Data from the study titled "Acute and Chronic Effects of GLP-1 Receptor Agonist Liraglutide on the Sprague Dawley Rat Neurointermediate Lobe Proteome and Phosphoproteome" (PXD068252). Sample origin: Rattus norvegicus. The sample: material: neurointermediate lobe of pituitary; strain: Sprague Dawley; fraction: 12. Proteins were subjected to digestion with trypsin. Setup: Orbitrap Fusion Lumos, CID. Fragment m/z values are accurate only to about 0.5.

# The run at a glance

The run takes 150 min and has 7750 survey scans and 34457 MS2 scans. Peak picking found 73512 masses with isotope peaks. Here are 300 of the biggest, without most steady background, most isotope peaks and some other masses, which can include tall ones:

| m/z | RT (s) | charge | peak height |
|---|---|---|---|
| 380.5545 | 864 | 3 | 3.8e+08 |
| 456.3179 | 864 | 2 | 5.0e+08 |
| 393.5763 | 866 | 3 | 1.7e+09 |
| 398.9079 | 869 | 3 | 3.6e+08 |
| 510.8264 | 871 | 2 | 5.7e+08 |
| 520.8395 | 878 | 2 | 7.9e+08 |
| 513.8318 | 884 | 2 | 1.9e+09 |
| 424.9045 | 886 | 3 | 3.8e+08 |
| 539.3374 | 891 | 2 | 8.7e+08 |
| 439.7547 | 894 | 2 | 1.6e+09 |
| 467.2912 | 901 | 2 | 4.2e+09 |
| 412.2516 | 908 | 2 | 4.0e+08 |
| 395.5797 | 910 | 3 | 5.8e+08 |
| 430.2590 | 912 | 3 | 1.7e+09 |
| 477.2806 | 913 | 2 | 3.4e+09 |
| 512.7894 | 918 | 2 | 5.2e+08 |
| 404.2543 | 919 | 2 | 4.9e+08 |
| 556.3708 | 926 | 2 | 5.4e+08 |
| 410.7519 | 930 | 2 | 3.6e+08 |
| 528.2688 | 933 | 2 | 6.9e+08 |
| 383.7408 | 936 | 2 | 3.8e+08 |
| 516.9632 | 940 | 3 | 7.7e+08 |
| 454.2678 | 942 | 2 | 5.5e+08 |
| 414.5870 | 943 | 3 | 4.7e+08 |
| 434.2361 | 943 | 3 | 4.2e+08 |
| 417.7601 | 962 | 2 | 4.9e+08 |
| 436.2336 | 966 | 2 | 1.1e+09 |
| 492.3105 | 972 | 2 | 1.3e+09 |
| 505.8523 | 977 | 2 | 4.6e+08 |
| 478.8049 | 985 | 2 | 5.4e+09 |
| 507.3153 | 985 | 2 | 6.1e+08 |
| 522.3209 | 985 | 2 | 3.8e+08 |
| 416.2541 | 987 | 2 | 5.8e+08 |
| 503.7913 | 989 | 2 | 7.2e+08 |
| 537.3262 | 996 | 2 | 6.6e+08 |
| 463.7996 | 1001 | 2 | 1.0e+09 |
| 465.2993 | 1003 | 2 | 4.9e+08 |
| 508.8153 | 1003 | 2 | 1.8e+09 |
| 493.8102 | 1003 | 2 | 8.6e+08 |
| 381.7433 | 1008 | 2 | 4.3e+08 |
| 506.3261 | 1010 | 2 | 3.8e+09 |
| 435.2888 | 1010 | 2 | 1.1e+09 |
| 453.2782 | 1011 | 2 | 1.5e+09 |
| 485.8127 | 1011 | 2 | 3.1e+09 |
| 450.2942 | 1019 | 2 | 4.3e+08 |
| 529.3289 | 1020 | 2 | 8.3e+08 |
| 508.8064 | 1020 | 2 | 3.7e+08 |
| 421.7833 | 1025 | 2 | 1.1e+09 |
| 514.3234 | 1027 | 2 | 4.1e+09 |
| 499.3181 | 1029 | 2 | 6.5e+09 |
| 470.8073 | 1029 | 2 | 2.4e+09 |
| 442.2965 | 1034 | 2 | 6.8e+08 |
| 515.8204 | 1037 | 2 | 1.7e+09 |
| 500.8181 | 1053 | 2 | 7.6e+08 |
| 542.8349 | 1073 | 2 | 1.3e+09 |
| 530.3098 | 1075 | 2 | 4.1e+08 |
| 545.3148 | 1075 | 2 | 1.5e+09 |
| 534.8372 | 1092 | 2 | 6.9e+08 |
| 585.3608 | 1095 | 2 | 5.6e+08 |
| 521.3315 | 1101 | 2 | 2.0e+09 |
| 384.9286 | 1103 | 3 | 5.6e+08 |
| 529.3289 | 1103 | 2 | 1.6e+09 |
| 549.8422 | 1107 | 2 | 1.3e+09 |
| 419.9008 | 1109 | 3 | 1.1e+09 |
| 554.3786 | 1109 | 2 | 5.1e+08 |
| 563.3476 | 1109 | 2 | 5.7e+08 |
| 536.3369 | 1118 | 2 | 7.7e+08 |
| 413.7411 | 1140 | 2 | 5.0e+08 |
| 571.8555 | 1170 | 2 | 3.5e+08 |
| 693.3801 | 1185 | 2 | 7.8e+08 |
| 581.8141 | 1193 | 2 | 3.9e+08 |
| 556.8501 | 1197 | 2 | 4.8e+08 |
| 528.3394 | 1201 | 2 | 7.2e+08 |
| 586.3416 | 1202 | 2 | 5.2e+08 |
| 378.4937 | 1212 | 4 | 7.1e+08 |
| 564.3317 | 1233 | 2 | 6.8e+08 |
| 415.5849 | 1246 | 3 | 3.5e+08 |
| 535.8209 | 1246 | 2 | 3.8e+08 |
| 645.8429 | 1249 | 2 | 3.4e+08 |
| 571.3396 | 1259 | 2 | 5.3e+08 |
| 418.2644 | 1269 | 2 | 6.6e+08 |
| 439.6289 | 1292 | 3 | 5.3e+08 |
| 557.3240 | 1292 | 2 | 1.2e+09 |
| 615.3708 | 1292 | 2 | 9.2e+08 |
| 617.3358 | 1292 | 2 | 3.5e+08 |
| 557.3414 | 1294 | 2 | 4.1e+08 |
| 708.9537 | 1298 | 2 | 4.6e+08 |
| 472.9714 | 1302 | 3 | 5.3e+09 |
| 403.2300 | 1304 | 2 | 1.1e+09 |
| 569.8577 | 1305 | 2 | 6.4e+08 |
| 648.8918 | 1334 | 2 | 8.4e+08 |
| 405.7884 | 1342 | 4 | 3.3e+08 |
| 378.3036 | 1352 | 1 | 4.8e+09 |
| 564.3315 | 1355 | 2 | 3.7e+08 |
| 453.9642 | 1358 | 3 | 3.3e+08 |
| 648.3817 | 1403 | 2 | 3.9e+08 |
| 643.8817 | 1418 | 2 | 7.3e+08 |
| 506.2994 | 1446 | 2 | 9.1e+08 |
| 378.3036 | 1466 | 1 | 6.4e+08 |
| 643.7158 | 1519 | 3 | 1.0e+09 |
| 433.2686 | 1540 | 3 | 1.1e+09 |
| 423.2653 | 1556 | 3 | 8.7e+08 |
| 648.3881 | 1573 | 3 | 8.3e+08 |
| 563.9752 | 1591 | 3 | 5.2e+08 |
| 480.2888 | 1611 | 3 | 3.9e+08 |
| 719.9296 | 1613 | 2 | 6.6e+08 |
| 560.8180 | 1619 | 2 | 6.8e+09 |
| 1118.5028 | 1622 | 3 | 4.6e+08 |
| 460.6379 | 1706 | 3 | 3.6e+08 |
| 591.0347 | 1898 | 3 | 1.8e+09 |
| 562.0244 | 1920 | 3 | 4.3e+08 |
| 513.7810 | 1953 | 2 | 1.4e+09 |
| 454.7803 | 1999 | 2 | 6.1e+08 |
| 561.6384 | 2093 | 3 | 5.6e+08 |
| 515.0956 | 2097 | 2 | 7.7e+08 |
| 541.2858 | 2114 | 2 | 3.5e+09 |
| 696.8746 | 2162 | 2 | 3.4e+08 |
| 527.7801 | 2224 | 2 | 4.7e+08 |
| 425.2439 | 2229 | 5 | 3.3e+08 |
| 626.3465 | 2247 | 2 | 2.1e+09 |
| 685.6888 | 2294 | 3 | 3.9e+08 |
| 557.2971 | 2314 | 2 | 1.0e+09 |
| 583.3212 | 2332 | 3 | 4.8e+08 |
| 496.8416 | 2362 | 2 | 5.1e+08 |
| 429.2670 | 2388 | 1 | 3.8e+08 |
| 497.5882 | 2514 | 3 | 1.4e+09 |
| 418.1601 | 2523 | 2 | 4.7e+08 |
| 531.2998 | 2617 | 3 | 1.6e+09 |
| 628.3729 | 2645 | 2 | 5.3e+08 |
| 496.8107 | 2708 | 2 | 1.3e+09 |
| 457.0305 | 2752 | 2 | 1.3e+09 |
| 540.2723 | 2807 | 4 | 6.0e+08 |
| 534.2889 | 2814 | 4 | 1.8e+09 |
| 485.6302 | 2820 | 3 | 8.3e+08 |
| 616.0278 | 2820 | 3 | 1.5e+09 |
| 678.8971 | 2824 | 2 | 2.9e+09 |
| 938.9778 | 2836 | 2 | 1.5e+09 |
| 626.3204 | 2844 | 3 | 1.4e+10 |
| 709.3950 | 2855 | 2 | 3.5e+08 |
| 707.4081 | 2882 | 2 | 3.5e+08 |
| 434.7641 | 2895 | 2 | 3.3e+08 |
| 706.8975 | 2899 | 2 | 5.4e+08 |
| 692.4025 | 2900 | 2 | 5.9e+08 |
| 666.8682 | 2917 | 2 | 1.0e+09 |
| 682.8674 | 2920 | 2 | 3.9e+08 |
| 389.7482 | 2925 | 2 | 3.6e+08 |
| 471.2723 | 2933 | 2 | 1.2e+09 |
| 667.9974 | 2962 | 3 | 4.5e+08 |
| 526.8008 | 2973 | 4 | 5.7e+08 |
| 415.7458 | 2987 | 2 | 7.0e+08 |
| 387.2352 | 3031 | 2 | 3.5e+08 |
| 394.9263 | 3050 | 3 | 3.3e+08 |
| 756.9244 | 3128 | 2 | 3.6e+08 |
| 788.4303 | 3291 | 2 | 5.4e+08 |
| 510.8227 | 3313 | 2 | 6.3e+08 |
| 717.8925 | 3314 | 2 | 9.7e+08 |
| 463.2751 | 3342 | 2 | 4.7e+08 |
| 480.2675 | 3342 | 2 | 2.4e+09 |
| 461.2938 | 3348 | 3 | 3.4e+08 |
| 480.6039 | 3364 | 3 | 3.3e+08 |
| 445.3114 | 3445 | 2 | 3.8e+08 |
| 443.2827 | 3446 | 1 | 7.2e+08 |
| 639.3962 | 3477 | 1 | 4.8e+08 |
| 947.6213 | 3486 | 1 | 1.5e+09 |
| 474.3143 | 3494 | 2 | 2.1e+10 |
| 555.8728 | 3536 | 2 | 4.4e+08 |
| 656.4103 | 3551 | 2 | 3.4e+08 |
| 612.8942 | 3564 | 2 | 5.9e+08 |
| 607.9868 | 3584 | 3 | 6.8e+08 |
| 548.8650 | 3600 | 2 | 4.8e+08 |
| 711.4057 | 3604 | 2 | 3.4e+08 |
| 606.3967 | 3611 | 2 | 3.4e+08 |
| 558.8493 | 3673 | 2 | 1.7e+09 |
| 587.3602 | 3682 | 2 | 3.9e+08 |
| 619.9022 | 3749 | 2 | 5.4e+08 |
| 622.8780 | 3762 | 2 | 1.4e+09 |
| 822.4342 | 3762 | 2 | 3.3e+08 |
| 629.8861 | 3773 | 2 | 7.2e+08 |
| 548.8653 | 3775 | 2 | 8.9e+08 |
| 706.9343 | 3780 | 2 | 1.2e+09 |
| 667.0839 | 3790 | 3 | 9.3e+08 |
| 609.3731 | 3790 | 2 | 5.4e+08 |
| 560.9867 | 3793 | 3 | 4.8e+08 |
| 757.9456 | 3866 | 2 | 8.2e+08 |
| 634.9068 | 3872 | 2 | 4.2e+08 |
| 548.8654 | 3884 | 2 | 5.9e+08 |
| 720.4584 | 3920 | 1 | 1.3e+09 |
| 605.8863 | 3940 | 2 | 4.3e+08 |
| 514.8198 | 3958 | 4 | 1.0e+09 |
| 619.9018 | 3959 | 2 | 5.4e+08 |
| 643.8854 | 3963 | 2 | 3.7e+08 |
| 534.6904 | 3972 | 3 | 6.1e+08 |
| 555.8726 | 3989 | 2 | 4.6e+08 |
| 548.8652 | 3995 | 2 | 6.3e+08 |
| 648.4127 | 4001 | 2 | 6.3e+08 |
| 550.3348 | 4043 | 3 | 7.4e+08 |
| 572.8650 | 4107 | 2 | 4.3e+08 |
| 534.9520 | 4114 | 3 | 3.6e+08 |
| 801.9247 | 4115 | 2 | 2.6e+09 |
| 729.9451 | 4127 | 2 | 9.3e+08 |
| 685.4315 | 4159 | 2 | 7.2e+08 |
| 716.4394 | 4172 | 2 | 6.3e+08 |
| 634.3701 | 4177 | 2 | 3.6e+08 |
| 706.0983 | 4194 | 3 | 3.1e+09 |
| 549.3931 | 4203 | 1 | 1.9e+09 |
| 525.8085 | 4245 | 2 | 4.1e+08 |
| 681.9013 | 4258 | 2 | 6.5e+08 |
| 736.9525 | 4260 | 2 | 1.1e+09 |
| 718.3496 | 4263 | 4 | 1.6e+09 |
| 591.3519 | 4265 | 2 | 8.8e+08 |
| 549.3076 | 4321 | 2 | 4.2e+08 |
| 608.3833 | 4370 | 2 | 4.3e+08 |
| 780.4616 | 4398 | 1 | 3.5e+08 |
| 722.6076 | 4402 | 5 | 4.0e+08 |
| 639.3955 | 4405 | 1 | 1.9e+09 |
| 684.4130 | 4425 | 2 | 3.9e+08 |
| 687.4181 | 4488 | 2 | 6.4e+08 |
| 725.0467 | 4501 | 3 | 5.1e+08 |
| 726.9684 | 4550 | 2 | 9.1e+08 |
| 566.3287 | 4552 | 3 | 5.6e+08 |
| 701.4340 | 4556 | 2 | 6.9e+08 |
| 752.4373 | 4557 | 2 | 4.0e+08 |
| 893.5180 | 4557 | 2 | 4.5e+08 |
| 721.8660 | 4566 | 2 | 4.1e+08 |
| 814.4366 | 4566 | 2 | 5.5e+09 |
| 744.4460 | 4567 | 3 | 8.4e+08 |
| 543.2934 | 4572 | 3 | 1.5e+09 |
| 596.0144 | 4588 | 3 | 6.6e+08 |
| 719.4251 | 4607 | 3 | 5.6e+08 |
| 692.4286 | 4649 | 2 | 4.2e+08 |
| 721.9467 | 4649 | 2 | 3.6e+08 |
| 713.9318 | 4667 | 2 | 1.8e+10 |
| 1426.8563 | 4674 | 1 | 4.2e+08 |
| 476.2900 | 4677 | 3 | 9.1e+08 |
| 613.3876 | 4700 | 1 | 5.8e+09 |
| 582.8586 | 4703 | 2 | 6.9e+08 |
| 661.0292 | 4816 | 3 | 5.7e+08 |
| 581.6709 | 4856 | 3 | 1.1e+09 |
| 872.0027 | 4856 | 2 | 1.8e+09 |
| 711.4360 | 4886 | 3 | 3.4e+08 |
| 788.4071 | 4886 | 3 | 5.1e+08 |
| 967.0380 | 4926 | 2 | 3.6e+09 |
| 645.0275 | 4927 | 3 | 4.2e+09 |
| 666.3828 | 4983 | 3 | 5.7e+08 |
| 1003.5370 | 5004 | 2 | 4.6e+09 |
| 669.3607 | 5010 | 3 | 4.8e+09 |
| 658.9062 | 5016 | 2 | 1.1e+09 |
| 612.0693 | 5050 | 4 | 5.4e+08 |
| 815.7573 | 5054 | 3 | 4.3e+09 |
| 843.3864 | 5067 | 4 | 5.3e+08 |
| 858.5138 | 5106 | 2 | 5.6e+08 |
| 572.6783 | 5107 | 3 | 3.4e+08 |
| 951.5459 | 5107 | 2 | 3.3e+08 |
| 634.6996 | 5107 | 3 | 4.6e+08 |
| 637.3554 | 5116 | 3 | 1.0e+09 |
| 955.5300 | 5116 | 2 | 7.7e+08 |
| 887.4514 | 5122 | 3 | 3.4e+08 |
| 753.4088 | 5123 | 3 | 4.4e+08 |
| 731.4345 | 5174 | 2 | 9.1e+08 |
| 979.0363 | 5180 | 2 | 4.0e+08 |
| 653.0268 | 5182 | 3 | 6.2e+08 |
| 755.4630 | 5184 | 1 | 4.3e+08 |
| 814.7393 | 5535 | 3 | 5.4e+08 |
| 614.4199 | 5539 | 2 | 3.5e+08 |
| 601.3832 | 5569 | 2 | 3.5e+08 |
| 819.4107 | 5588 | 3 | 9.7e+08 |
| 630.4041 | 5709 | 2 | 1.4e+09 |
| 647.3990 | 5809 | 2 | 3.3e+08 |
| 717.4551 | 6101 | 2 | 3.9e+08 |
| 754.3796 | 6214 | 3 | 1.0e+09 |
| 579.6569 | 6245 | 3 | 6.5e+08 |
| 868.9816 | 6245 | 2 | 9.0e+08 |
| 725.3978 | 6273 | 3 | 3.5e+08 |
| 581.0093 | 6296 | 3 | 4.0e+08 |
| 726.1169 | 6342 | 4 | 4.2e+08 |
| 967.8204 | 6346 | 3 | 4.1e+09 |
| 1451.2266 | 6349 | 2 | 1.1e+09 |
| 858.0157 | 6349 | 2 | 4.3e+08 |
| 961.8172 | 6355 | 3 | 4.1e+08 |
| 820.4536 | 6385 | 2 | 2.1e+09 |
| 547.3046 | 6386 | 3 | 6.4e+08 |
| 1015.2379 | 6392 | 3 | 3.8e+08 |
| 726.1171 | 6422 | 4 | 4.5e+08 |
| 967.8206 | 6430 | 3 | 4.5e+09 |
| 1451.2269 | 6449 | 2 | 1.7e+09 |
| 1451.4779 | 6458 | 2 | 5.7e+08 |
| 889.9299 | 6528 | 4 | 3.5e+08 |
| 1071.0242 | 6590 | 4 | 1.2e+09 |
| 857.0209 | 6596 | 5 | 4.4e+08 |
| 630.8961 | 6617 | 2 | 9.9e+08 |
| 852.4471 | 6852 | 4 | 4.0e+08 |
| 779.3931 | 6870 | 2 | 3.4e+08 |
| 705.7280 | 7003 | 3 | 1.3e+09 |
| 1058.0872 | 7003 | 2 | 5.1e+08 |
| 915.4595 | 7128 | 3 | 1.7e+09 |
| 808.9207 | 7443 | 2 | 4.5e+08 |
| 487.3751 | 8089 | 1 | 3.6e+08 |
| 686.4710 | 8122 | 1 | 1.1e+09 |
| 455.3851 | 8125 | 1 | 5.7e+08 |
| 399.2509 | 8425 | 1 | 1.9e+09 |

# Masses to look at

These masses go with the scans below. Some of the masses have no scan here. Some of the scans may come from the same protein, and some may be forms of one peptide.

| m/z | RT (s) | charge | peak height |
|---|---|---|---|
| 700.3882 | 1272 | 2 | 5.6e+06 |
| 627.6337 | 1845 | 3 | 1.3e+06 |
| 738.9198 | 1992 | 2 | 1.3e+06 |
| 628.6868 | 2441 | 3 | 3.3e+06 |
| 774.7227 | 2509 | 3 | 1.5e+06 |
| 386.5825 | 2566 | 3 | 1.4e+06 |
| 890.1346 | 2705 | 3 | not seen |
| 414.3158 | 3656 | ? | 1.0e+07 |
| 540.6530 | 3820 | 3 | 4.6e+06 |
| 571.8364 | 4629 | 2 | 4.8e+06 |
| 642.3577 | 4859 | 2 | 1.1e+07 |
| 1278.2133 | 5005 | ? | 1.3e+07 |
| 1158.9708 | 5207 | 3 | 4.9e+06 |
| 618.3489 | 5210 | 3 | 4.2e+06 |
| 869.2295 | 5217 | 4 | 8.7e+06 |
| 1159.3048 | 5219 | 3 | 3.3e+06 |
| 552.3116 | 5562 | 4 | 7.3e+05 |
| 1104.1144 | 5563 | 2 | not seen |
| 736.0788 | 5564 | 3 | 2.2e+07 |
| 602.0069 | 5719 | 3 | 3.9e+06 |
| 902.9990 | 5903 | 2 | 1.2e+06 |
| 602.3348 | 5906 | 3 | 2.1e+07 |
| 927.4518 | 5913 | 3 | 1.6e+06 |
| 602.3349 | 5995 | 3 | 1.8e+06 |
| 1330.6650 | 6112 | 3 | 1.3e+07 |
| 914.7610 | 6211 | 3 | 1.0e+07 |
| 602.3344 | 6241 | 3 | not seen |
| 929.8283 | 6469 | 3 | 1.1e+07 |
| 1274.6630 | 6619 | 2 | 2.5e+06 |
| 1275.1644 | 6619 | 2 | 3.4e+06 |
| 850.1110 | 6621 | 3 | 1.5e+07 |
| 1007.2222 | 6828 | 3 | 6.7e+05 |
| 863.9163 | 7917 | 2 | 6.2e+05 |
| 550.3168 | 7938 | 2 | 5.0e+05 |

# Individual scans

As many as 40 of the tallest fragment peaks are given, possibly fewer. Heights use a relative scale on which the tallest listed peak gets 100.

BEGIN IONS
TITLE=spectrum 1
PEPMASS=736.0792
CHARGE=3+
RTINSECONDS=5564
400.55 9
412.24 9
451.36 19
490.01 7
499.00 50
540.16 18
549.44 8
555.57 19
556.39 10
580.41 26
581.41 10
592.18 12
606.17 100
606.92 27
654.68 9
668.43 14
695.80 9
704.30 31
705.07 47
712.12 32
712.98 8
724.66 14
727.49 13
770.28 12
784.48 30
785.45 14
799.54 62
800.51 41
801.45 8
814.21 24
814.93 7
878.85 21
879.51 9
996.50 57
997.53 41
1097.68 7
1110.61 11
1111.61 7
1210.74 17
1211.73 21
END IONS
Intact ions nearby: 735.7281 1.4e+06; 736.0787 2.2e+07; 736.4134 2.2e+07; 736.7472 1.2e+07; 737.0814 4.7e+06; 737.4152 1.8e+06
Putative peptide: (tmtpro)-IHIMPSLNPDGFEK(tmtpro) (99%)
Peak labels: 451.36 is y1; 580.41 is y2; 727.49 is y3; 784.48 is y4; 996.50 is y6; 499.00 is y6(2+); 1110.61 is y7; 704.30 is y10(2+); 770.28 is y11(2+); 668.43 is b3; 799.54 is b4; 400.55 is b4(2+); 1210.74 is b8; 606.17 is b8(2+); 654.68 is b9(2+); 712.12 is b10(2+); 814.21 is b12(2+); 878.85 is b13(2+); 540.16 is b7-18(2+); 581.41 is y2 13C; 785.45 is y4 13C; 800.51 is b4 13C; 997.53 is y6 13C; 1111.61 is y7 13C

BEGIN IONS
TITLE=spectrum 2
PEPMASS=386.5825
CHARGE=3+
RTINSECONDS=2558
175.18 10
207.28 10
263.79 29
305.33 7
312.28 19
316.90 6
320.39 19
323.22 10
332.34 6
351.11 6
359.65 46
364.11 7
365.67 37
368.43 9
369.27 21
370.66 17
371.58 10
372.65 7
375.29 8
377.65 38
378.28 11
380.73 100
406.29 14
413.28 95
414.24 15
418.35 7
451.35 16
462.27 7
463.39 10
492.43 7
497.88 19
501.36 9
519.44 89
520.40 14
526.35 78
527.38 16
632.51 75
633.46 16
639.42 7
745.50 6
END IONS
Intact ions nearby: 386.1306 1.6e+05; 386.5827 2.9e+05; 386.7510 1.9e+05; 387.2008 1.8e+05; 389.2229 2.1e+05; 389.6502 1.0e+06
Putative peptide: (tmtpro)-TLLLTHR (80%); alternatively (tmtpro)-TILLTHR (15%)
Mass alone cannot separate the I and L versions.
Peak labels for the first candidate: 175.18 is y1; 312.28 is y2; 413.28 is y3; 207.28 is y3(2+); 526.35 is y4; 263.79 is y4(2+); 639.42 is y5; 320.39 is y5(2+); 406.29 is b1; 519.44 is b2; 632.51 is b3; 316.90 is b3(2+); 745.50 is b4; 492.43 is b6(2+); 501.36 is b2-18; 378.28 is a1; 380.73 is precursor-18(3+); 414.24 is y3 13C; 520.40 is b2 13C; 527.38 is y4 13C; 633.46 is b3 13C

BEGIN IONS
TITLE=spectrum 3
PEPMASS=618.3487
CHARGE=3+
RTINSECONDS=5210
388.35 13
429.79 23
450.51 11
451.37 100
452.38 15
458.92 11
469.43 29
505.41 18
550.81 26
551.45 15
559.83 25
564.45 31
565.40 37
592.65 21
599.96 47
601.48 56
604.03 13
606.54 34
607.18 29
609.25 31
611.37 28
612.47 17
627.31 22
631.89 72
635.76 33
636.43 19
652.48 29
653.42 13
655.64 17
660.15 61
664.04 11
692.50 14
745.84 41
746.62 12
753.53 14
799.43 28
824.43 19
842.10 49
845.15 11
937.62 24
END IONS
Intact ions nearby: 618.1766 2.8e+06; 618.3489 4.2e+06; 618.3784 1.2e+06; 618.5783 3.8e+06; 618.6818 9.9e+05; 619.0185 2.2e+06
Putative peptide: (tmtpro)-YLQDIYTSNK(tmtpro) (99%)
Peak labels: 451.37 is y1; 565.40 is y2; 652.48 is y3; 753.53 is y4; 458.92 is y5(2+); 824.43 is b4; 937.62 is b5; 469.43 is b5(2+); 550.81 is b6(2+); 601.48 is b7(2+); 452.38 is y1 13C; 653.42 is y3 13C

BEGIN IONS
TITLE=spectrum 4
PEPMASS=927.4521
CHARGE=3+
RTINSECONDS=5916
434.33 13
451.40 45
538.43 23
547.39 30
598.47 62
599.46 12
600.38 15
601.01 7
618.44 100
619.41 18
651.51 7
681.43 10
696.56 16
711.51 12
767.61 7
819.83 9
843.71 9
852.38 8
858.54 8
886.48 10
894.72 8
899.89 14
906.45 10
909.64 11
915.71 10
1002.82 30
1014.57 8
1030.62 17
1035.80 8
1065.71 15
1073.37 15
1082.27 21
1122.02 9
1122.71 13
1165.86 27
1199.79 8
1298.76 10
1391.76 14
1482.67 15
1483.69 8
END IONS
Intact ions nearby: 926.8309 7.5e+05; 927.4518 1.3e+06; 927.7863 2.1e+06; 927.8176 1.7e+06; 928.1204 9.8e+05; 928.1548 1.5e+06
Putative peptide: (tmtpro)-EIAPGNQNAVC(triox)GDEGDM(ox)IFK(tmtpro) (85%)
Peak labels: 451.40 is y1; 598.47 is y2; 711.51 is y3; 858.54 is y4; 1030.62 is y6; 1482.67 is y10; 1082.27 is y17(2+); 434.33 is b1; 547.39 is b2; 618.44 is b3; 886.48 is b6; 1014.57 is b7; 1199.79 is b9; 1298.76 is b10; 1035.80 is b17(2+); 1165.86 is b19(2+); 600.38 is b3-18 or b9(2+); 599.46 is y2 13C; 619.41 is b3 13C; 1483.69 is y10 13C

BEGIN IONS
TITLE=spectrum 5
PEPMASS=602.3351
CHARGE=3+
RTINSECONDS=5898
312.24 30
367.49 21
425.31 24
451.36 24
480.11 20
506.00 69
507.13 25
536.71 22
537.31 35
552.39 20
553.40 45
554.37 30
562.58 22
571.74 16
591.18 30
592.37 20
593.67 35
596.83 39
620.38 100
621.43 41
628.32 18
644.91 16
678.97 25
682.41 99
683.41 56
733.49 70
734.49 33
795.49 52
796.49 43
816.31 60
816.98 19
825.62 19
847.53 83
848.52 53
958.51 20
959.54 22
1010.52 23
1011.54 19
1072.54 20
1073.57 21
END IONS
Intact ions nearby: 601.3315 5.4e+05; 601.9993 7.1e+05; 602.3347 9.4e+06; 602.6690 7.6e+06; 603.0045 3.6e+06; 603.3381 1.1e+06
Putative peptide: (tmtpro)-N(deam)SLINYLEQIHR (95%)
Peak labels: 312.24 is y2; 425.31 is y3; 553.40 is y4; 682.41 is y5; 795.49 is y6; 958.51 is y7; 480.11 is y7(2+); 1072.54 is y8; 536.71 is y8(2+); 593.67 is y9(2+); 620.38 is b3; 733.49 is b4; 367.49 is b4(2+); 847.53 is b5; 1010.52 is b6; 506.00 is b6(2+); 562.58 is b7(2+); 816.31 is b11(2+); 621.43 is b3 13C; 683.41 is y5 13C; 734.49 is b4 13C; 848.52 is b5 13C

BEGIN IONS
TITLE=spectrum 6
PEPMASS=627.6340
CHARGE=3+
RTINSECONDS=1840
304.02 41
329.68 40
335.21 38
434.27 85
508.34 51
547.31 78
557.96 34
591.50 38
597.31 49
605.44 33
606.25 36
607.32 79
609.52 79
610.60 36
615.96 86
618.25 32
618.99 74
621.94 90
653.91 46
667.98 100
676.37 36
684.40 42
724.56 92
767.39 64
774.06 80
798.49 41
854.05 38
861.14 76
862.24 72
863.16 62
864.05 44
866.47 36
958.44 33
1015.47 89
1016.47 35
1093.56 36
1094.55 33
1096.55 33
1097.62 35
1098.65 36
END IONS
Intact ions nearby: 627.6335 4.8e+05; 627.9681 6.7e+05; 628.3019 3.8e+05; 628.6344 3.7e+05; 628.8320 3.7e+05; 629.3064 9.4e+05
Putative peptide: (tmtpro)-SNTC(cam)VGC(cam)NHLVC(cam)R (99%)
Peak labels: 335.21 is y2; 434.27 is y3; 547.31 is y4; 684.40 is y5; 798.49 is y6; 958.44 is y7; 1015.47 is y8; 508.34 is y8(2+); 557.96 is y9(2+); 607.32 is b3; 767.39 is b4; 866.47 is b5; 667.98 is b9(2+); 724.56 is b10(2+); 774.06 is b11(2+); 854.05 is b12(2+); 621.94 is precursor-18(3+); 1016.47 is y8 13C

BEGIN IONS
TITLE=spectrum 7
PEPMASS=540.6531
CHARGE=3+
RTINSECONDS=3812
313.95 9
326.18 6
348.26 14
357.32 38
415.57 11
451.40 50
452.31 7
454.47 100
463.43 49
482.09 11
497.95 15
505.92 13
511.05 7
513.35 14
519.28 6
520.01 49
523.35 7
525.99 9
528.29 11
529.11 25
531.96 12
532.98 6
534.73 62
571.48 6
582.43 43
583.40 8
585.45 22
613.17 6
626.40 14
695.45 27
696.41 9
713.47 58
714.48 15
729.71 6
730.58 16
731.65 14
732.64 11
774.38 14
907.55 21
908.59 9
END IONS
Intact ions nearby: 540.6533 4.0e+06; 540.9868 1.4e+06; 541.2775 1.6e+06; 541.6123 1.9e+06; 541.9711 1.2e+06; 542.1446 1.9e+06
Putative peptide: (tmtpro)-AHLSPDLMK(tmtpro) (99%)
Peak labels: 451.40 is y1; 582.43 is y2; 695.45 is y3; 907.55 is y5; 454.47 is y5(2+); 497.95 is y6(2+); 513.35 is b2; 626.40 is b3; 313.95 is b3(2+); 713.47 is b4; 357.32 is b4(2+); 463.43 is b6(2+); 520.01 is b7(2+); 585.45 is b8(2+); 511.05 is b7-18(2+); 534.73 is precursor-18(3+); 452.31 is y1 13C; 583.40 is y2 13C; 696.41 is y3 13C; 714.48 is b4 13C; 908.59 is y5 13C

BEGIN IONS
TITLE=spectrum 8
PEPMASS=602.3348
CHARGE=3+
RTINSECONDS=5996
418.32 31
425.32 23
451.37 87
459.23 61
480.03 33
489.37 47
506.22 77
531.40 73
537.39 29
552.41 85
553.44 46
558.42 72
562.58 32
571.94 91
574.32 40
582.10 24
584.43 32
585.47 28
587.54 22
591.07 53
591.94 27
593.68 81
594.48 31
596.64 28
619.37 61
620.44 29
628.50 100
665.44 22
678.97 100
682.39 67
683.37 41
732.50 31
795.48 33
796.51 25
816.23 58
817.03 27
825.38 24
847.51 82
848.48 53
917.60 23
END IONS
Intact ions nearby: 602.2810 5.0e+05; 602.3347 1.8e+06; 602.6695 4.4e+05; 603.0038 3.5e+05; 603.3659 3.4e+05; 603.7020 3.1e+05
Same precursor as scan 5, but 2 min later. A modification may sit on another residue here, which would move the fragments between the two sites. The peaks in common include that scan's b5, b7(2+), b11(2+), y3, y5, y6 and y7(2+).
Putative peptide: (tmtpro)-NSLIN(deam)YLEQIHR (98%)
Peak labels: 425.32 is y3; 682.39 is y5; 795.48 is y6; 480.03 is y7(2+); 537.39 is y8(2+); 619.37 is b3; 732.50 is b4; 847.51 is b5; 562.58 is b7(2+); 816.23 is b11(2+); 665.44 is y5-17; 506.22 is b2 or b6(2+); 596.64 is precursor-18(3+); 620.44 is b3 13C; 848.48 is b5 13C

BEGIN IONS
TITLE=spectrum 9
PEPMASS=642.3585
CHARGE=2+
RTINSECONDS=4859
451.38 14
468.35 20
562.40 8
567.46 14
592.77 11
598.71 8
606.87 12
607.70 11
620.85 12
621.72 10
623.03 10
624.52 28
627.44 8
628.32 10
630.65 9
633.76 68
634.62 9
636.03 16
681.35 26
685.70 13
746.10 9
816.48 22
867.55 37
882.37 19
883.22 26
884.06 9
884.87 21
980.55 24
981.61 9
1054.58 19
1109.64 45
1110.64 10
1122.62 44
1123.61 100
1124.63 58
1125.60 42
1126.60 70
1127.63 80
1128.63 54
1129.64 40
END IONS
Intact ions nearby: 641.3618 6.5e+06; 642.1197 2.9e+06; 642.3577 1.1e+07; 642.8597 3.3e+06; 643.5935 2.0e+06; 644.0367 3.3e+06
Putative peptide: (tmtpro)-YVNWIER (98%)
Peak labels: 816.48 is y6; 468.35 is b1; 567.46 is b2; 681.35 is b3; 867.55 is b4; 980.55 is b5; 1109.64 is b6; 633.76 is precursor-18(2+); 981.61 is b5 13C; 1110.64 is b6 13C

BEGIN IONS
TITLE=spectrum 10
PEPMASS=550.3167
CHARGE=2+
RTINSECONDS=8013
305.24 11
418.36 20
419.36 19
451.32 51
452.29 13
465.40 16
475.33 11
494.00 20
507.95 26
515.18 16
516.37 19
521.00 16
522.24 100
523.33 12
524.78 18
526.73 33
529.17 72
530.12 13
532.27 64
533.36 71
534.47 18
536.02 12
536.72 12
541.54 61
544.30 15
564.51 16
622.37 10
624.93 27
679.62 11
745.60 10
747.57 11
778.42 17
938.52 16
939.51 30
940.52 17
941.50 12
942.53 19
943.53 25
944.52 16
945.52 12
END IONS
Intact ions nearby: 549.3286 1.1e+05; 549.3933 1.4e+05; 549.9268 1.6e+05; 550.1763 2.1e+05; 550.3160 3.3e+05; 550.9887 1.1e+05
Putative peptide: (tmtpro)-LGFM(ox)VGR (90%)
Peak labels: 418.36 is b1; 475.33 is b2; 622.37 is b3; 541.54 is precursor-18(2+)

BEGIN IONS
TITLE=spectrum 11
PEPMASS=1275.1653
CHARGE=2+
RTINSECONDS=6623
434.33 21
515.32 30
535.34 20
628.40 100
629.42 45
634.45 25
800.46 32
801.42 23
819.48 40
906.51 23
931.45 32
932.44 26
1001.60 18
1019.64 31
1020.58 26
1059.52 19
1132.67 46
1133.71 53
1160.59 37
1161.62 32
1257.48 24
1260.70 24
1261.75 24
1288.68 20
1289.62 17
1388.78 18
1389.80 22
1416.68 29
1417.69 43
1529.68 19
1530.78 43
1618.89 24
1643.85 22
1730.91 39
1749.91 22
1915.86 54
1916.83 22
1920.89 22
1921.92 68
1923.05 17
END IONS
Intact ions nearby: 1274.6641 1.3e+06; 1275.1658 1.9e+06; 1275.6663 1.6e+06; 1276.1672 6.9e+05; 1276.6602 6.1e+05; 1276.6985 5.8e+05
Putative peptide: (tmtpro)-ETVGQSLLQQ(deam)TQMGDIWPGR (40%); alternatively (tmtpro)-ETVGQSLLQ(deam)QTQMGDIWPGR (35%); alternatively (tmtpro)-ETVGQSLLQQTQMGDIWPGR at M+1 (5%); alternatively (tmtpro)-ETVGQSLLQQTQ(deam)MGDIWPGR (5%)
Deamidation and a 13C precursor both add about 1 Da.
Peak labels for the first candidate: 515.32 is y4; 628.40 is y5; 800.46 is y7; 931.45 is y8; 1059.52 is y9; 1160.59 is y10; 1289.62 is y11; 1417.69 is y12; 1530.78 is y13; 1643.85 is y14; 1730.91 is y15; 1915.86 is y17; 434.33 is b1; 535.34 is b2; 634.45 is b3; 819.48 is b5; 906.51 is b6; 1019.64 is b7; 1132.67 is b8; 1260.70 is b9; 1389.80 is b10; 1618.89 is b12; 1749.91 is b13; 1921.92 is b15; 1001.60 is b7-18; 629.42 is y5 13C; 1161.62 is y10 13C; 1916.83 is y17 13C; 1923.05 is b15 13C

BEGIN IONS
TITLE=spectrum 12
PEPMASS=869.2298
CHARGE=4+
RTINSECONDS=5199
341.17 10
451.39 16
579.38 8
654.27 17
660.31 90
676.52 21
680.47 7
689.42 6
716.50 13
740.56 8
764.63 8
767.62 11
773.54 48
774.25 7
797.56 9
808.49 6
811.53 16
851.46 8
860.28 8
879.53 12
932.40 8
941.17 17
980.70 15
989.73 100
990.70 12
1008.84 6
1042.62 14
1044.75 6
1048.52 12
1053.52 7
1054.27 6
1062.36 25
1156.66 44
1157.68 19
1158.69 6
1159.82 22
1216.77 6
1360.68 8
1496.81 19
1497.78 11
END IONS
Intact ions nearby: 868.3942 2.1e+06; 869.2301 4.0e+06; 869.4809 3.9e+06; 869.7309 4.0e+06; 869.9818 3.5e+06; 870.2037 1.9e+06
Putative peptide: (tmtpro)-AIQVYYNPDQPPK(tmtpro)PGM(ox)IEGATQK(tmtpro) (98%)
Peak labels: 451.39 is y1; 579.38 is y2; 680.47 is y3; 808.49 is y5; 676.52 is y10(2+); 941.17 is y12(2+); 989.73 is y13(2+); 660.31 is y13(3+); 1159.82 is y16(2+); 773.54 is y16(3+); 1216.77 is y17(2+); 811.53 is y17(3+); 716.50 is b4; 879.53 is b5; 1042.62 is b6; 1156.66 is b7; 1496.81 is b10; 797.56 is b11(2+); 1062.36 is b13(2+); 980.70 is y13-18(2+); 1044.75 is y14-18(2+); 851.46 is a5; 1157.68 is b7 13C; 1497.78 is b10 13C

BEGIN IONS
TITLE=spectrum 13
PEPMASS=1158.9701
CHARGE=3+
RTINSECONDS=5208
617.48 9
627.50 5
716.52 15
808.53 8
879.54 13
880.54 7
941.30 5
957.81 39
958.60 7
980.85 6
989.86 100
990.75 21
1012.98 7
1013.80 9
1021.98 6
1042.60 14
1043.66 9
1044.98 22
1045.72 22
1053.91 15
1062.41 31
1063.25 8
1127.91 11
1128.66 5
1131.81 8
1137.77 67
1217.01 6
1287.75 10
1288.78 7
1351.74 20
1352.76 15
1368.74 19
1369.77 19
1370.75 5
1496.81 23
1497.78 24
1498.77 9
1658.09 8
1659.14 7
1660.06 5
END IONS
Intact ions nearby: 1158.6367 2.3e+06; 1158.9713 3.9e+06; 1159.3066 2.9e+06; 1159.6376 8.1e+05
Putative peptide: (tmtpro)-AIQVYYNPDQPPK(tmtpro)PGM(ox)IEGATQK(tmtpro) at M+1 (85%)
Peak labels: 808.53 is y5; 1351.74 is y10; 941.30 is y12(2+); 989.86 is y13(2+); 1053.91 is y14(2+); 1217.01 is y17(2+); 617.48 is b3; 716.52 is b4; 879.54 is b5; 1042.60 is b6; 1368.74 is b9; 1496.81 is b10; 1062.41 is b13(2+); 1128.66 is a7; 880.54 is b5 13C; 1043.66 is b6 13C; 1352.76 is y10 13C; 1369.77 is b9 13C; 1497.78 is b10 13C

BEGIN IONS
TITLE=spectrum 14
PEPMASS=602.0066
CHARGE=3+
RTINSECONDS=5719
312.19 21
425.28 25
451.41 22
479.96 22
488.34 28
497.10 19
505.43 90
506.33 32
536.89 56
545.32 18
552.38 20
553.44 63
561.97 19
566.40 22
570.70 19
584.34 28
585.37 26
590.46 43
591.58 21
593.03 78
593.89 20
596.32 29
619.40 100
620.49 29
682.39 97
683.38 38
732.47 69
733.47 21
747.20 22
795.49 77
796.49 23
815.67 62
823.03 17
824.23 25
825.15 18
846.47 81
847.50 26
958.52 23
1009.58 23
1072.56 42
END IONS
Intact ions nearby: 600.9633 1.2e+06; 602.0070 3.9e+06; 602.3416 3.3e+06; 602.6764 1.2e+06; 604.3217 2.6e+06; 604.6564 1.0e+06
Against scan 8, the neutral mass is about 0.98 Da lighter. Shared peaks include that scan's b3, b4, y3, y5, y6 and y7(2+).
Putative peptide: (tmtpro)-NSLINYLEQIHR (99%)
Peak labels: 312.19 is y2; 425.28 is y3; 553.44 is y4; 682.39 is y5; 795.49 is y6; 958.52 is y7; 479.96 is y7(2+); 1072.56 is y8; 536.89 is y8(2+); 619.40 is b3; 732.47 is b4; 846.47 is b5; 1009.58 is b6; 505.43 is b6(2+); 561.97 is b7(2+); 747.20 is b10(2+); 815.67 is b11(2+); 584.34 is y9-18(2+); 488.34 is b2-18; 596.32 is precursor-18(3+); 620.49 is b3 13C; 683.38 is y5 13C; 733.47 is b4 13C; 796.49 is y6 13C; 847.50 is b5 13C

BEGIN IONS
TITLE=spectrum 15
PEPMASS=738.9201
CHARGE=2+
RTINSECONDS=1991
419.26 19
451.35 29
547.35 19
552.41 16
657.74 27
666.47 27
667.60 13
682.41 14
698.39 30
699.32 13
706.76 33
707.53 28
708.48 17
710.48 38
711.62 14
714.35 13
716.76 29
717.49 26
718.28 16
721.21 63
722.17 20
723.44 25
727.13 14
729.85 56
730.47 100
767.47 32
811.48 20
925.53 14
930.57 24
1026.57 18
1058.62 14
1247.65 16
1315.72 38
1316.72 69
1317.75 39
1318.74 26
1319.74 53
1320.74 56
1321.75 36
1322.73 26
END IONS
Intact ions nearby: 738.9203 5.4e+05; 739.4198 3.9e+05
Putative peptide: (tmtpro)-NQYTNTK(tmtpro) (99%)
Peak labels: 451.35 is y1; 552.41 is y2; 666.47 is y3; 767.47 is y4; 930.57 is y5; 1058.62 is y6; 419.26 is b1; 547.35 is b2; 710.48 is b3; 811.48 is b4; 925.53 is b5; 1026.57 is b6; 682.41 is a3; 729.85 is precursor-18(2+); 667.60 is y3 13C; 711.62 is b3 13C

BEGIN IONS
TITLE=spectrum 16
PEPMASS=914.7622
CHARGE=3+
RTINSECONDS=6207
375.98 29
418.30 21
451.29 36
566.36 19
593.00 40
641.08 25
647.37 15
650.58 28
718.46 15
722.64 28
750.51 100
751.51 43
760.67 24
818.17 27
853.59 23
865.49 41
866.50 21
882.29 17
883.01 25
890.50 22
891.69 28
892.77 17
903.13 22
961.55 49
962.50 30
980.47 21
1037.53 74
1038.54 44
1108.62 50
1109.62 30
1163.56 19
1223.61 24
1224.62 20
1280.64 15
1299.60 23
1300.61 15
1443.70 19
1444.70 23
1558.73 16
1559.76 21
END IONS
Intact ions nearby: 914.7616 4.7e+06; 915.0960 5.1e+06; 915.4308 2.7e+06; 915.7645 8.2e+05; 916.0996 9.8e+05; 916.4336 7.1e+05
Putative peptide: (tmtpro)-IGGDAGDAFDGYDFGDDPSDK(tmtpro) (99%)
Peak labels: 451.29 is y1; 566.36 is y2; 750.51 is y4; 375.98 is y4(2+); 865.49 is y5; 980.47 is y6; 1037.53 is y7; 593.00 is y8(2+); 1299.60 is y9; 650.58 is y9(2+); 760.67 is y11(2+); 818.17 is y12(2+); 891.69 is y13(2+); 418.30 is b1; 647.37 is b4; 718.46 is b5; 890.50 is b7; 961.55 is b8; 1108.62 is b9; 1223.61 is b10; 1280.64 is b11; 641.08 is b11(2+); 1443.70 is b12; 722.64 is b12(2+); 1558.73 is b13; 853.59 is b14(2+); 1444.70 is y10-18; 882.29 is b15(2+) or y13-18(2+); 751.51 is y4 13C; 866.50 is y5 13C; 1038.54 is y7 13C; 1109.62 is b9 13C; 1224.62 is b10 13C; 1300.61 is y9 13C

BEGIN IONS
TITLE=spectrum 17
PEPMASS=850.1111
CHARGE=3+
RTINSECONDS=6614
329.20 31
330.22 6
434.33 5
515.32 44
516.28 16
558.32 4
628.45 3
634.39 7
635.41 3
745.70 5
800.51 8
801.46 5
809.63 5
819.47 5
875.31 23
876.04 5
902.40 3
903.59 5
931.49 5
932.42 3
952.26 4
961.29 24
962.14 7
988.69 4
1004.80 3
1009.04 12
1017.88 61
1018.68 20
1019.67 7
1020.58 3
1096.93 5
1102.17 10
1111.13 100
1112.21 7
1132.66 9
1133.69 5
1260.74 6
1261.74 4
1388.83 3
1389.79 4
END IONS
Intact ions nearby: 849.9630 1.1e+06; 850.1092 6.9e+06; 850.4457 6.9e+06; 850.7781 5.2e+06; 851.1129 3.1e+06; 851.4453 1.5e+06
Putative peptide: (tmtpro)-ETVGQSLLQQTQMGDIWPGR (99%)
Peak labels: 329.20 is y3; 515.32 is y4; 628.45 is y5; 931.49 is y8; 434.33 is b1; 634.39 is b3; 819.47 is b5; 1132.66 is b8; 1260.74 is b9; 1388.83 is b10; 745.70 is b11(2+); 809.63 is b12(2+); 875.31 is b13(2+); 903.59 is b14(2+); 961.29 is b15(2+); 1017.88 is b16(2+); 516.28 is y4 13C; 635.41 is b3 13C; 932.42 is y8 13C; 1133.69 is b8 13C; 1261.74 is b9 13C

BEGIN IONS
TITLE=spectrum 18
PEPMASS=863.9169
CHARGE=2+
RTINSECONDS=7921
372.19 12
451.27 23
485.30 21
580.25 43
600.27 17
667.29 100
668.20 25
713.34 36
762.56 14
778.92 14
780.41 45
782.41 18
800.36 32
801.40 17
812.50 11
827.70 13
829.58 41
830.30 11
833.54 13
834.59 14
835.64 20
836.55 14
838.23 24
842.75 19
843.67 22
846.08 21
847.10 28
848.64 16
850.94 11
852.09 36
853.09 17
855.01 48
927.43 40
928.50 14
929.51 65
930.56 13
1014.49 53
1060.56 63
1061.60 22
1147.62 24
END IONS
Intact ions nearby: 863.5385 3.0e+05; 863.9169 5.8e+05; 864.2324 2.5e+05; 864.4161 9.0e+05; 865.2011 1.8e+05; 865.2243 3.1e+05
Putative peptide: (ac)-SEILDLSFLSEM(ox)ER (99%)
Peak labels: 451.27 is y3; 580.25 is y4; 667.29 is y5; 780.41 is y6; 927.43 is y7; 1014.49 is y8; 372.19 is b3; 485.30 is b4; 600.27 is b5; 713.34 is b6; 800.36 is b7; 1060.56 is b9; 1147.62 is b10; 782.41 is b7-18; 929.51 is b8-18; 855.01 is precursor-18(2+); 668.20 is y5 13C; 801.40 is b7 13C; 928.50 is y7 13C; 930.56 is b8-18 13C; 1061.60 is b9 13C

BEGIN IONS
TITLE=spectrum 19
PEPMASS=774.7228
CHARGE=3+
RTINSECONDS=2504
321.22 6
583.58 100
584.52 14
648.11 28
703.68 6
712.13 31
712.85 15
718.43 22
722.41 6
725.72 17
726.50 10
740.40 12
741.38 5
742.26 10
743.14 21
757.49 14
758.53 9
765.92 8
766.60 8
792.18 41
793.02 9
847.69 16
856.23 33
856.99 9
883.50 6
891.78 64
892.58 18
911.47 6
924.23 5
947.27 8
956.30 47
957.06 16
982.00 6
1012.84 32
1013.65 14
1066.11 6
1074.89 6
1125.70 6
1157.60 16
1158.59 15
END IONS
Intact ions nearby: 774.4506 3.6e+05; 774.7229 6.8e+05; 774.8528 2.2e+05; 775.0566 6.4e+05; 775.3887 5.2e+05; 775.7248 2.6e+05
Putative peptide: VAQLEAQC(cam)QEPC(cam)K(tmtpro)DSVR (99%)
Peak labels: 583.58 is y7(2+); 648.11 is y8(2+); 712.13 is y9(2+); 792.18 is y10(2+); 856.23 is y11(2+); 891.78 is y12(2+); 956.30 is y13(2+); 1012.84 is y14(2+); 718.43 is y15(3+); 740.40 is b7; 1157.60 is b10; 924.23 is b13(2+); 1074.89 is b16(2+); 722.41 is b7-18; 741.38 is b7 13C

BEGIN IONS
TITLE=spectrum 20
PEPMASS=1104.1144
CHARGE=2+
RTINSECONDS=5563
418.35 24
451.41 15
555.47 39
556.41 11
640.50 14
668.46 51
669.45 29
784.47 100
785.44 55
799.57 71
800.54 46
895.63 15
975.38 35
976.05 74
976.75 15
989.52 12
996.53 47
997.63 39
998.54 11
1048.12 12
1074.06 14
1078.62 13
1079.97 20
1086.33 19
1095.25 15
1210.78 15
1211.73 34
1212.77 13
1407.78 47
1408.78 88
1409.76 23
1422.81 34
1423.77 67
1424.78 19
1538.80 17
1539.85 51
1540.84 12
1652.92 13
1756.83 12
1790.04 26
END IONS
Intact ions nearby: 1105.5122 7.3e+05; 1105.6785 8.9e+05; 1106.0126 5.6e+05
Relative to scan 1, the neutral mass is about 1.00 Da heavier. Recurring here: that scan's b3, b4, y1, y4 and y6.
Putative peptide: (tmtpro)-IHIMPSLN(deam)PDGFEK(tmtpro) (60%); alternatively (tmtpro)-IHIMPSLNPDGFEK(tmtpro) at M+1 (30%)
Deamidation and a 13C precursor both add about 1 Da.
Peak labels for the first candidate: 451.41 is y1; 784.47 is y4; 996.53 is y6; 1408.78 is y10; 1539.85 is y11; 1652.92 is y12; 1790.04 is y13; 895.63 is y13(2+); 418.35 is b1; 555.47 is b2; 668.46 is b3; 799.57 is b4; 1211.73 is b8; 1423.77 is b10; 1756.83 is b13; 1078.62 is b7-18; 640.50 is a3; 1095.25 is precursor-18(2+); 556.41 is b2 13C; 669.45 is b3 13C; 785.44 is y4 13C; 800.54 is b4 13C; 1212.77 is b8 13C; 1409.76 is y10 13C; 1424.78 is b10 13C; 1540.84 is y11 13C

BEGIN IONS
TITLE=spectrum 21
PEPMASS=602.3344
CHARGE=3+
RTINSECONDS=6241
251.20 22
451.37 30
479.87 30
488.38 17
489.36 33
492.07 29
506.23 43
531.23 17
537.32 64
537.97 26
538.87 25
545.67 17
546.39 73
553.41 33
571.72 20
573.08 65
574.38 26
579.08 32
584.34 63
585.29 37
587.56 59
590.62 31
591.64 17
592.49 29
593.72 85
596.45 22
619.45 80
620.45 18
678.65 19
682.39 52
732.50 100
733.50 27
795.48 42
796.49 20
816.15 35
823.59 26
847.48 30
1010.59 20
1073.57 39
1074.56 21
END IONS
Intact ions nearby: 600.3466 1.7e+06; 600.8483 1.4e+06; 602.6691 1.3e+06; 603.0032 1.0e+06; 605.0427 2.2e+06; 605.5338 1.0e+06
Same precursor as scan 8, but 4 min later. The peaks in common include scan 8's b3, b4, b5, b11(2+), y5, y6, y7(2+) and y8(2+).
Putative peptide: (tmtpro)-NSLIN(deam)YLEQIHR (99%)
Peak labels: 553.41 is y4; 682.39 is y5; 795.48 is y6; 479.87 is y7(2+); 1073.57 is y8; 537.32 is y8(2+); 593.72 is y9(2+); 619.45 is b3; 732.50 is b4; 847.48 is b5; 1010.59 is b6; 816.15 is b11(2+); 488.38 is b2-18; 506.23 is b2 or b6(2+); 596.45 is precursor-18(3+); 620.45 is b3 13C; 733.50 is b4 13C; 796.49 is y6 13C; 1074.56 is y8 13C

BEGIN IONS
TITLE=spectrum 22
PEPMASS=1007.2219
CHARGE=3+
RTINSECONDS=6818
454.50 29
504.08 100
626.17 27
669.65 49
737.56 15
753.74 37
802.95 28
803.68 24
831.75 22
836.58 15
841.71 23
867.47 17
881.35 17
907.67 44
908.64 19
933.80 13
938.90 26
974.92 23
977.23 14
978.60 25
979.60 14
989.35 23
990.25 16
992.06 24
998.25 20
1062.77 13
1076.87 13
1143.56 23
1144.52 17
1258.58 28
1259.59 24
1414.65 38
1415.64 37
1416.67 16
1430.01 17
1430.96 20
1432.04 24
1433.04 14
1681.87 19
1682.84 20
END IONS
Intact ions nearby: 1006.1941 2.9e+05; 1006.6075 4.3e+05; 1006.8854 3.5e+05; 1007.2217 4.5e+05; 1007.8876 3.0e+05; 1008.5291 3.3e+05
Putative peptide: (tmtpro)-K(tmtpro)VAVPFSPAVGVDFELESFSER at M+1 (99%)
Peak labels: 867.47 is y7; 1143.56 is y9; 1258.58 is y10; 1414.65 is y12; 1681.87 is y15; 841.71 is y15(2+); 737.56 is b1; 836.58 is b2; 907.67 is b3; 454.50 is b3(2+); 504.08 is b4(2+); 626.17 is b6(2+); 669.65 is b7(2+); 753.74 is b9(2+); 802.95 is b10(2+); 831.75 is b11(2+); 881.35 is b12(2+); 938.90 is b13(2+); 1076.87 is b15(2+); 978.60 is y8-18 or a4; 908.64 is b3 13C; 1144.52 is y9 13C; 1259.59 is y10 13C; 1415.64 is y12 13C; 1682.84 is y15 13C

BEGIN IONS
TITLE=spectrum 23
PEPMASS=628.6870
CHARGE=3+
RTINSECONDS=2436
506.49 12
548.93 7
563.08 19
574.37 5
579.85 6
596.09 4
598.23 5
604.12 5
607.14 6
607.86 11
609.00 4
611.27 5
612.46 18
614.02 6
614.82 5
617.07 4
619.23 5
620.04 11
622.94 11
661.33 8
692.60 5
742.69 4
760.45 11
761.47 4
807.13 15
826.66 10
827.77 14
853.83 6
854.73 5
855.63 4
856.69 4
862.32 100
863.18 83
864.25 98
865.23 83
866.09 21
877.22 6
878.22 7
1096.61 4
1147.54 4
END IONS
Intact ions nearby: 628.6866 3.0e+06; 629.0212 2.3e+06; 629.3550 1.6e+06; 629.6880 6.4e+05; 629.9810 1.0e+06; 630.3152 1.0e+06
Putative peptide: (tmtpro)-K(tmtpro)C(cam)NIVC(cam)TQPR (90%)
Peak labels: 661.33 is y5; 760.45 is y6; 1147.54 is y9; 574.37 is y9(2+); 506.49 is b3(2+); 563.08 is b4(2+); 612.46 is b5(2+); 692.60 is b6(2+); 807.13 is b8(2+); 622.94 is precursor-18(3+); 761.47 is y6 13C

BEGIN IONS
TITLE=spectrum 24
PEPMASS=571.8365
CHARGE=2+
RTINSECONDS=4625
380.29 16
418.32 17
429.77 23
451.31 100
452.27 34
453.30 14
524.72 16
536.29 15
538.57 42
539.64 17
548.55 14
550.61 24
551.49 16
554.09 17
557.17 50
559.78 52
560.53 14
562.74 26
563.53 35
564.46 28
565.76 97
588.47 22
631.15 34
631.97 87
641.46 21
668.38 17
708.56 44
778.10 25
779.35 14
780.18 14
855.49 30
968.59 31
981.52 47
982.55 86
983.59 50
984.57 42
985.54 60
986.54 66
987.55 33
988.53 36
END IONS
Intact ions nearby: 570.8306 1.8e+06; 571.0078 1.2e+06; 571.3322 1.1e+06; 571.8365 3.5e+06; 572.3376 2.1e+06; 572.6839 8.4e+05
Putative peptide: unknown

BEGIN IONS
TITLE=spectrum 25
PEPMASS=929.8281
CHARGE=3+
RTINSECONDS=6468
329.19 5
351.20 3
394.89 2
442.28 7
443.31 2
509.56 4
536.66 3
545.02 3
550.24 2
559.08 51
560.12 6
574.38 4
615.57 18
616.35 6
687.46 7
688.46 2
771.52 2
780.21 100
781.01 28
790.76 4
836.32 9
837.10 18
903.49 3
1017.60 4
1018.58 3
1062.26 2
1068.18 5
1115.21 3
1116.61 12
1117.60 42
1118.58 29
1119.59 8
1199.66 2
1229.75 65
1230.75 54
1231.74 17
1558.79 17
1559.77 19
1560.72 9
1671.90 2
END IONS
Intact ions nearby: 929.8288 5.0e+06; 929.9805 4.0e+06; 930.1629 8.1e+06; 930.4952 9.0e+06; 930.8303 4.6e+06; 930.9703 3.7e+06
Putative peptide: (tmtpro)-PATITDNVIPAC(cam)LPSPNYVVADR (90%)
Peak labels: 1117.60 is y10; 1558.79 is y14; 780.21 is y14(2+); 1671.90 is y15; 574.38 is b3; 687.46 is b4; 394.89 is b5(2+); 903.49 is b6; 1017.60 is b7; 1116.61 is b8; 1229.75 is b9; 1115.21 is b18(2+); 442.28 is y4-18; 559.08 is b8(2+) or y10(2+); 615.57 is b9(2+) or y11(2+); 688.46 is b4 13C; 1018.58 is b7 13C; 1118.58 is y10 13C; 1559.77 is y14 13C

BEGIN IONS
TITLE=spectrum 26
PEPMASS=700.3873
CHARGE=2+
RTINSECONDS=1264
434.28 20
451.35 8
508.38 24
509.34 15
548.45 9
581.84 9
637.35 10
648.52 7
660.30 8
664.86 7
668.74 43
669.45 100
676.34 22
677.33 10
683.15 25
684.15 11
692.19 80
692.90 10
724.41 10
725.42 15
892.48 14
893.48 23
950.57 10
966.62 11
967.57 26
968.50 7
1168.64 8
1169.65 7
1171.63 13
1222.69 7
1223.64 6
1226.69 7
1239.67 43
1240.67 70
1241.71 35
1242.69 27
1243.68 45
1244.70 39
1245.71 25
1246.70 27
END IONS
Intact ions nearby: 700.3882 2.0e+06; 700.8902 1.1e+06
Putative peptide: (tmtpro)-ENQSEGK(tmtpro) (99%)
Peak labels: 451.35 is y1; 508.38 is y2; 637.35 is y3; 724.41 is y4; 966.62 is y6; 434.28 is b1; 548.45 is b2; 676.34 is b3; 892.48 is b5; 648.52 is a3; 677.33 is b3 13C

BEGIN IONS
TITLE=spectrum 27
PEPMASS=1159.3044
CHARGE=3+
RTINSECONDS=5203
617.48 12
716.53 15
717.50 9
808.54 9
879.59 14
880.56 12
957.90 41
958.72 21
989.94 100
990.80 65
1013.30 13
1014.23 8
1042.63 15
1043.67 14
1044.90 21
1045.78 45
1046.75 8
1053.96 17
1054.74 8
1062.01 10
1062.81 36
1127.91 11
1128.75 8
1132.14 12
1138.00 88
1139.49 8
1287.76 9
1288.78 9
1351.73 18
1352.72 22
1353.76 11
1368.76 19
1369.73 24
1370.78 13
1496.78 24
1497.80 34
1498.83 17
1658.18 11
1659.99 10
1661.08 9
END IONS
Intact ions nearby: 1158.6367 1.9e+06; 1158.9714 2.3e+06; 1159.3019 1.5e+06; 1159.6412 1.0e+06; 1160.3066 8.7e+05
Putative peptide: (tmtpro)-AIQVYYNPDQPPK(tmtpro)PGM(ox)IEGATQK(tmtpro) at M+2 (50%); alternatively (tmtpro)-AIQVYYNPDQPPK(tmtpro)P(ox)GMIEGATQK(tmtpro) at M+2 (40%)
The fragments leave the site open.
Peak labels for the first candidate: 808.54 is y5; 1351.73 is y10; 989.94 is y13(2+); 617.48 is b3; 716.53 is b4; 879.59 is b5; 1042.63 is b6; 1368.76 is b9; 1496.78 is b10; 1062.01 is b13(2+); 1139.49 is b15(2+); 717.50 is b4 13C

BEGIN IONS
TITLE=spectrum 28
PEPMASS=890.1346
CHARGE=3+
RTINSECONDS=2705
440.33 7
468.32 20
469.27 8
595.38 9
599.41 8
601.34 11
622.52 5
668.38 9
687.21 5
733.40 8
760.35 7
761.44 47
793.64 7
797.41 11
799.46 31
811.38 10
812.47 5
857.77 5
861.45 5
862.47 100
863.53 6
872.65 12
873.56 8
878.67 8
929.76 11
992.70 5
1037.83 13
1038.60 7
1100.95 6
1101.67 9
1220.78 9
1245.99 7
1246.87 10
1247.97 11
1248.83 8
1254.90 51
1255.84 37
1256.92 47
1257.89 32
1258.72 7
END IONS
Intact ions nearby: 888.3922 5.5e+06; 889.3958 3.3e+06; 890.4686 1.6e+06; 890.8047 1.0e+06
Putative peptide: (tmtpro)-YAEQQNEEEK(tmtpro)SEGSK(tmtpro) (99%)
Peak labels: 595.38 is y3; 811.38 is y5; 622.52 is y6(2+); 687.21 is y7(2+); 468.32 is b1; 668.38 is b3; 929.76 is b10(2+); 1037.83 is b12(2+); 440.33 is a1; 469.27 is b1 13C; 812.47 is y5 13C

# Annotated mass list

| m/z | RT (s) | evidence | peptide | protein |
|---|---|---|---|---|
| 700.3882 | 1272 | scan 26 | (tmtpro)-ENQSEGK(tmtpro) | Vps4a |
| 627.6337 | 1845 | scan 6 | (tmtpro)-SNTC(cam)VGC(cam)NHLVC(cam)R | Sytl4 |
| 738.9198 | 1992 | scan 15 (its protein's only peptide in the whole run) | (tmtpro)-NQYTNTK(tmtpro) | Rbm27 (rests on one peptide) |
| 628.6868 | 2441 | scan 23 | (tmtpro)-K(tmtpro)C(cam)NIVC(cam)TQPR | Dhx29 |
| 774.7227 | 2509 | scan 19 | VAQLEAQC(cam)QEPC(cam)K(tmtpro)DSVR | Fgg |
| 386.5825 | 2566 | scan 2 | (tmtpro)-TLLLTHR (I or L uncertain) | Mto1 |
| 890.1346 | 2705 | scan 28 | (tmtpro)-YAEQQNEEEK(tmtpro)SEGSK(tmtpro) | Dhx29 |
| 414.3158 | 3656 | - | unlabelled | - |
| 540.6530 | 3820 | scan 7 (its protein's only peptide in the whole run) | (tmtpro)-AHLSPDLMK(tmtpro) | Icoslg (rests on one peptide) |
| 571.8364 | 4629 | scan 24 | unlabelled | - |
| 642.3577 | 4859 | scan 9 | (tmtpro)-YVNWIER | Plg |
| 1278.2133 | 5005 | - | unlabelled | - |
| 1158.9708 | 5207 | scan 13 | (tmtpro)-AIQVYYNPDQPPK(tmtpro)PGM(ox)IEGATQK(tmtpro) at M+1 | Fgg |
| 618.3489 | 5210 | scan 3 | (tmtpro)-YLQDIYTSNK(tmtpro) | Fgg |
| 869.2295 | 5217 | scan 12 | (tmtpro)-AIQVYYNPDQPPK(tmtpro)PGM(ox)IEGATQK(tmtpro) | Fgg |
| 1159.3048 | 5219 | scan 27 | (tmtpro)-AIQVYYNPDQPPK(tmtpro)PGM(ox)IEGATQK(tmtpro) at M+2 (site uncertain) | Fgg |
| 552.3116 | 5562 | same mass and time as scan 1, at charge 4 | (tmtpro)-IHIMPSLNPDGFEK(tmtpro) | Cpe |
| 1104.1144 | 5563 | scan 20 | (tmtpro)-IHIMPSLN(deam)PDGFEK(tmtpro) (uncertain) | Cpe |
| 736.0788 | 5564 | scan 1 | (tmtpro)-IHIMPSLNPDGFEK(tmtpro) | Cpe |
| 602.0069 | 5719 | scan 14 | (tmtpro)-NSLINYLEQIHR | Cpe |
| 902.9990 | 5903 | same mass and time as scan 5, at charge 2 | (tmtpro)-N(deam)SLINYLEQIHR | Cpe |
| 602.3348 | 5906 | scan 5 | (tmtpro)-N(deam)SLINYLEQIHR | Cpe |
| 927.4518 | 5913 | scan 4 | (tmtpro)-EIAPGNQNAVC(triox)GDEGDM(ox)IFK(tmtpro) | Sytl4 |
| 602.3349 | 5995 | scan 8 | (tmtpro)-NSLIN(deam)YLEQIHR | Cpe |
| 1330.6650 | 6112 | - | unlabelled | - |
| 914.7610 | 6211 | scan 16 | (tmtpro)-IGGDAGDAFDGYDFGDDPSDK(tmtpro) | Fgg |
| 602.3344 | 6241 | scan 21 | (tmtpro)-NSLIN(deam)YLEQIHR | Cpe |
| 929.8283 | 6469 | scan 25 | (tmtpro)-PATITDNVIPAC(cam)LPSPNYVVADR | Plg |
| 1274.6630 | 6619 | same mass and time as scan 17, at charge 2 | (tmtpro)-ETVGQSLLQQTQMGDIWPGR | Sytl4 |
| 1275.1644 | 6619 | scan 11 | (tmtpro)-ETVGQSLLQQ(deam)TQMGDIWPGR (uncertain) | Sytl4 |
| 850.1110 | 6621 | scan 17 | (tmtpro)-ETVGQSLLQQTQMGDIWPGR | Sytl4 |
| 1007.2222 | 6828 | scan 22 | (tmtpro)-K(tmtpro)VAVPFSPAVGVDFELESFSER at M+1 | Cpe |
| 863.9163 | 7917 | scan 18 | (ac)-SEILDLSFLSEM(ox)ER | Sytl4 |
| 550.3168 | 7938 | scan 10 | (tmtpro)-LGFM(ox)VGR | Mto1 |

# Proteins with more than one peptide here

- Scans 1, 5, 8, 14, 20, 21 and 22: 3 peptides of Carboxypeptidase E (Cpe, P15087). These scans cover residues 151-164, 363-374 and 434-455 of its 476 residues.
- Scans 2 and 10: 2 peptides of 5-taurinomethyluridine-[tRNA] synthase subunit MTO1, mitochondrial (Mto1, A6I1J8). These scans cover residues 61-67 and 227-233 of its 679 residues.
- Scans 3, 12, 13, 16, 19 and 27: 4 peptides of Fibrinogen gamma chain (Fgg, P02680). These scans cover residues 89-111, 135-144, 154-170 and 308-328 of its 445 residues.
- Scans 4, 6, 11, 17 and 18: 4 peptides of Synaptotagmin-like protein 4 (Sytl4, Q8VHQ7). These scans cover residues 2-15, 77-89, 150-169 and 240-259 of its 672 residues.
- Scans 9 and 25: 2 peptides of Plasminogen (Plg, Q01177). These scans cover residues 676-698 and 801-807 of its 812 residues.
- Scans 23 and 28: 2 peptides of ATP-dependent RNA helicase DHX29 (Dhx29, D3ZHW0). These scans cover residues 234-248 and 622-631 of its 1366 residues.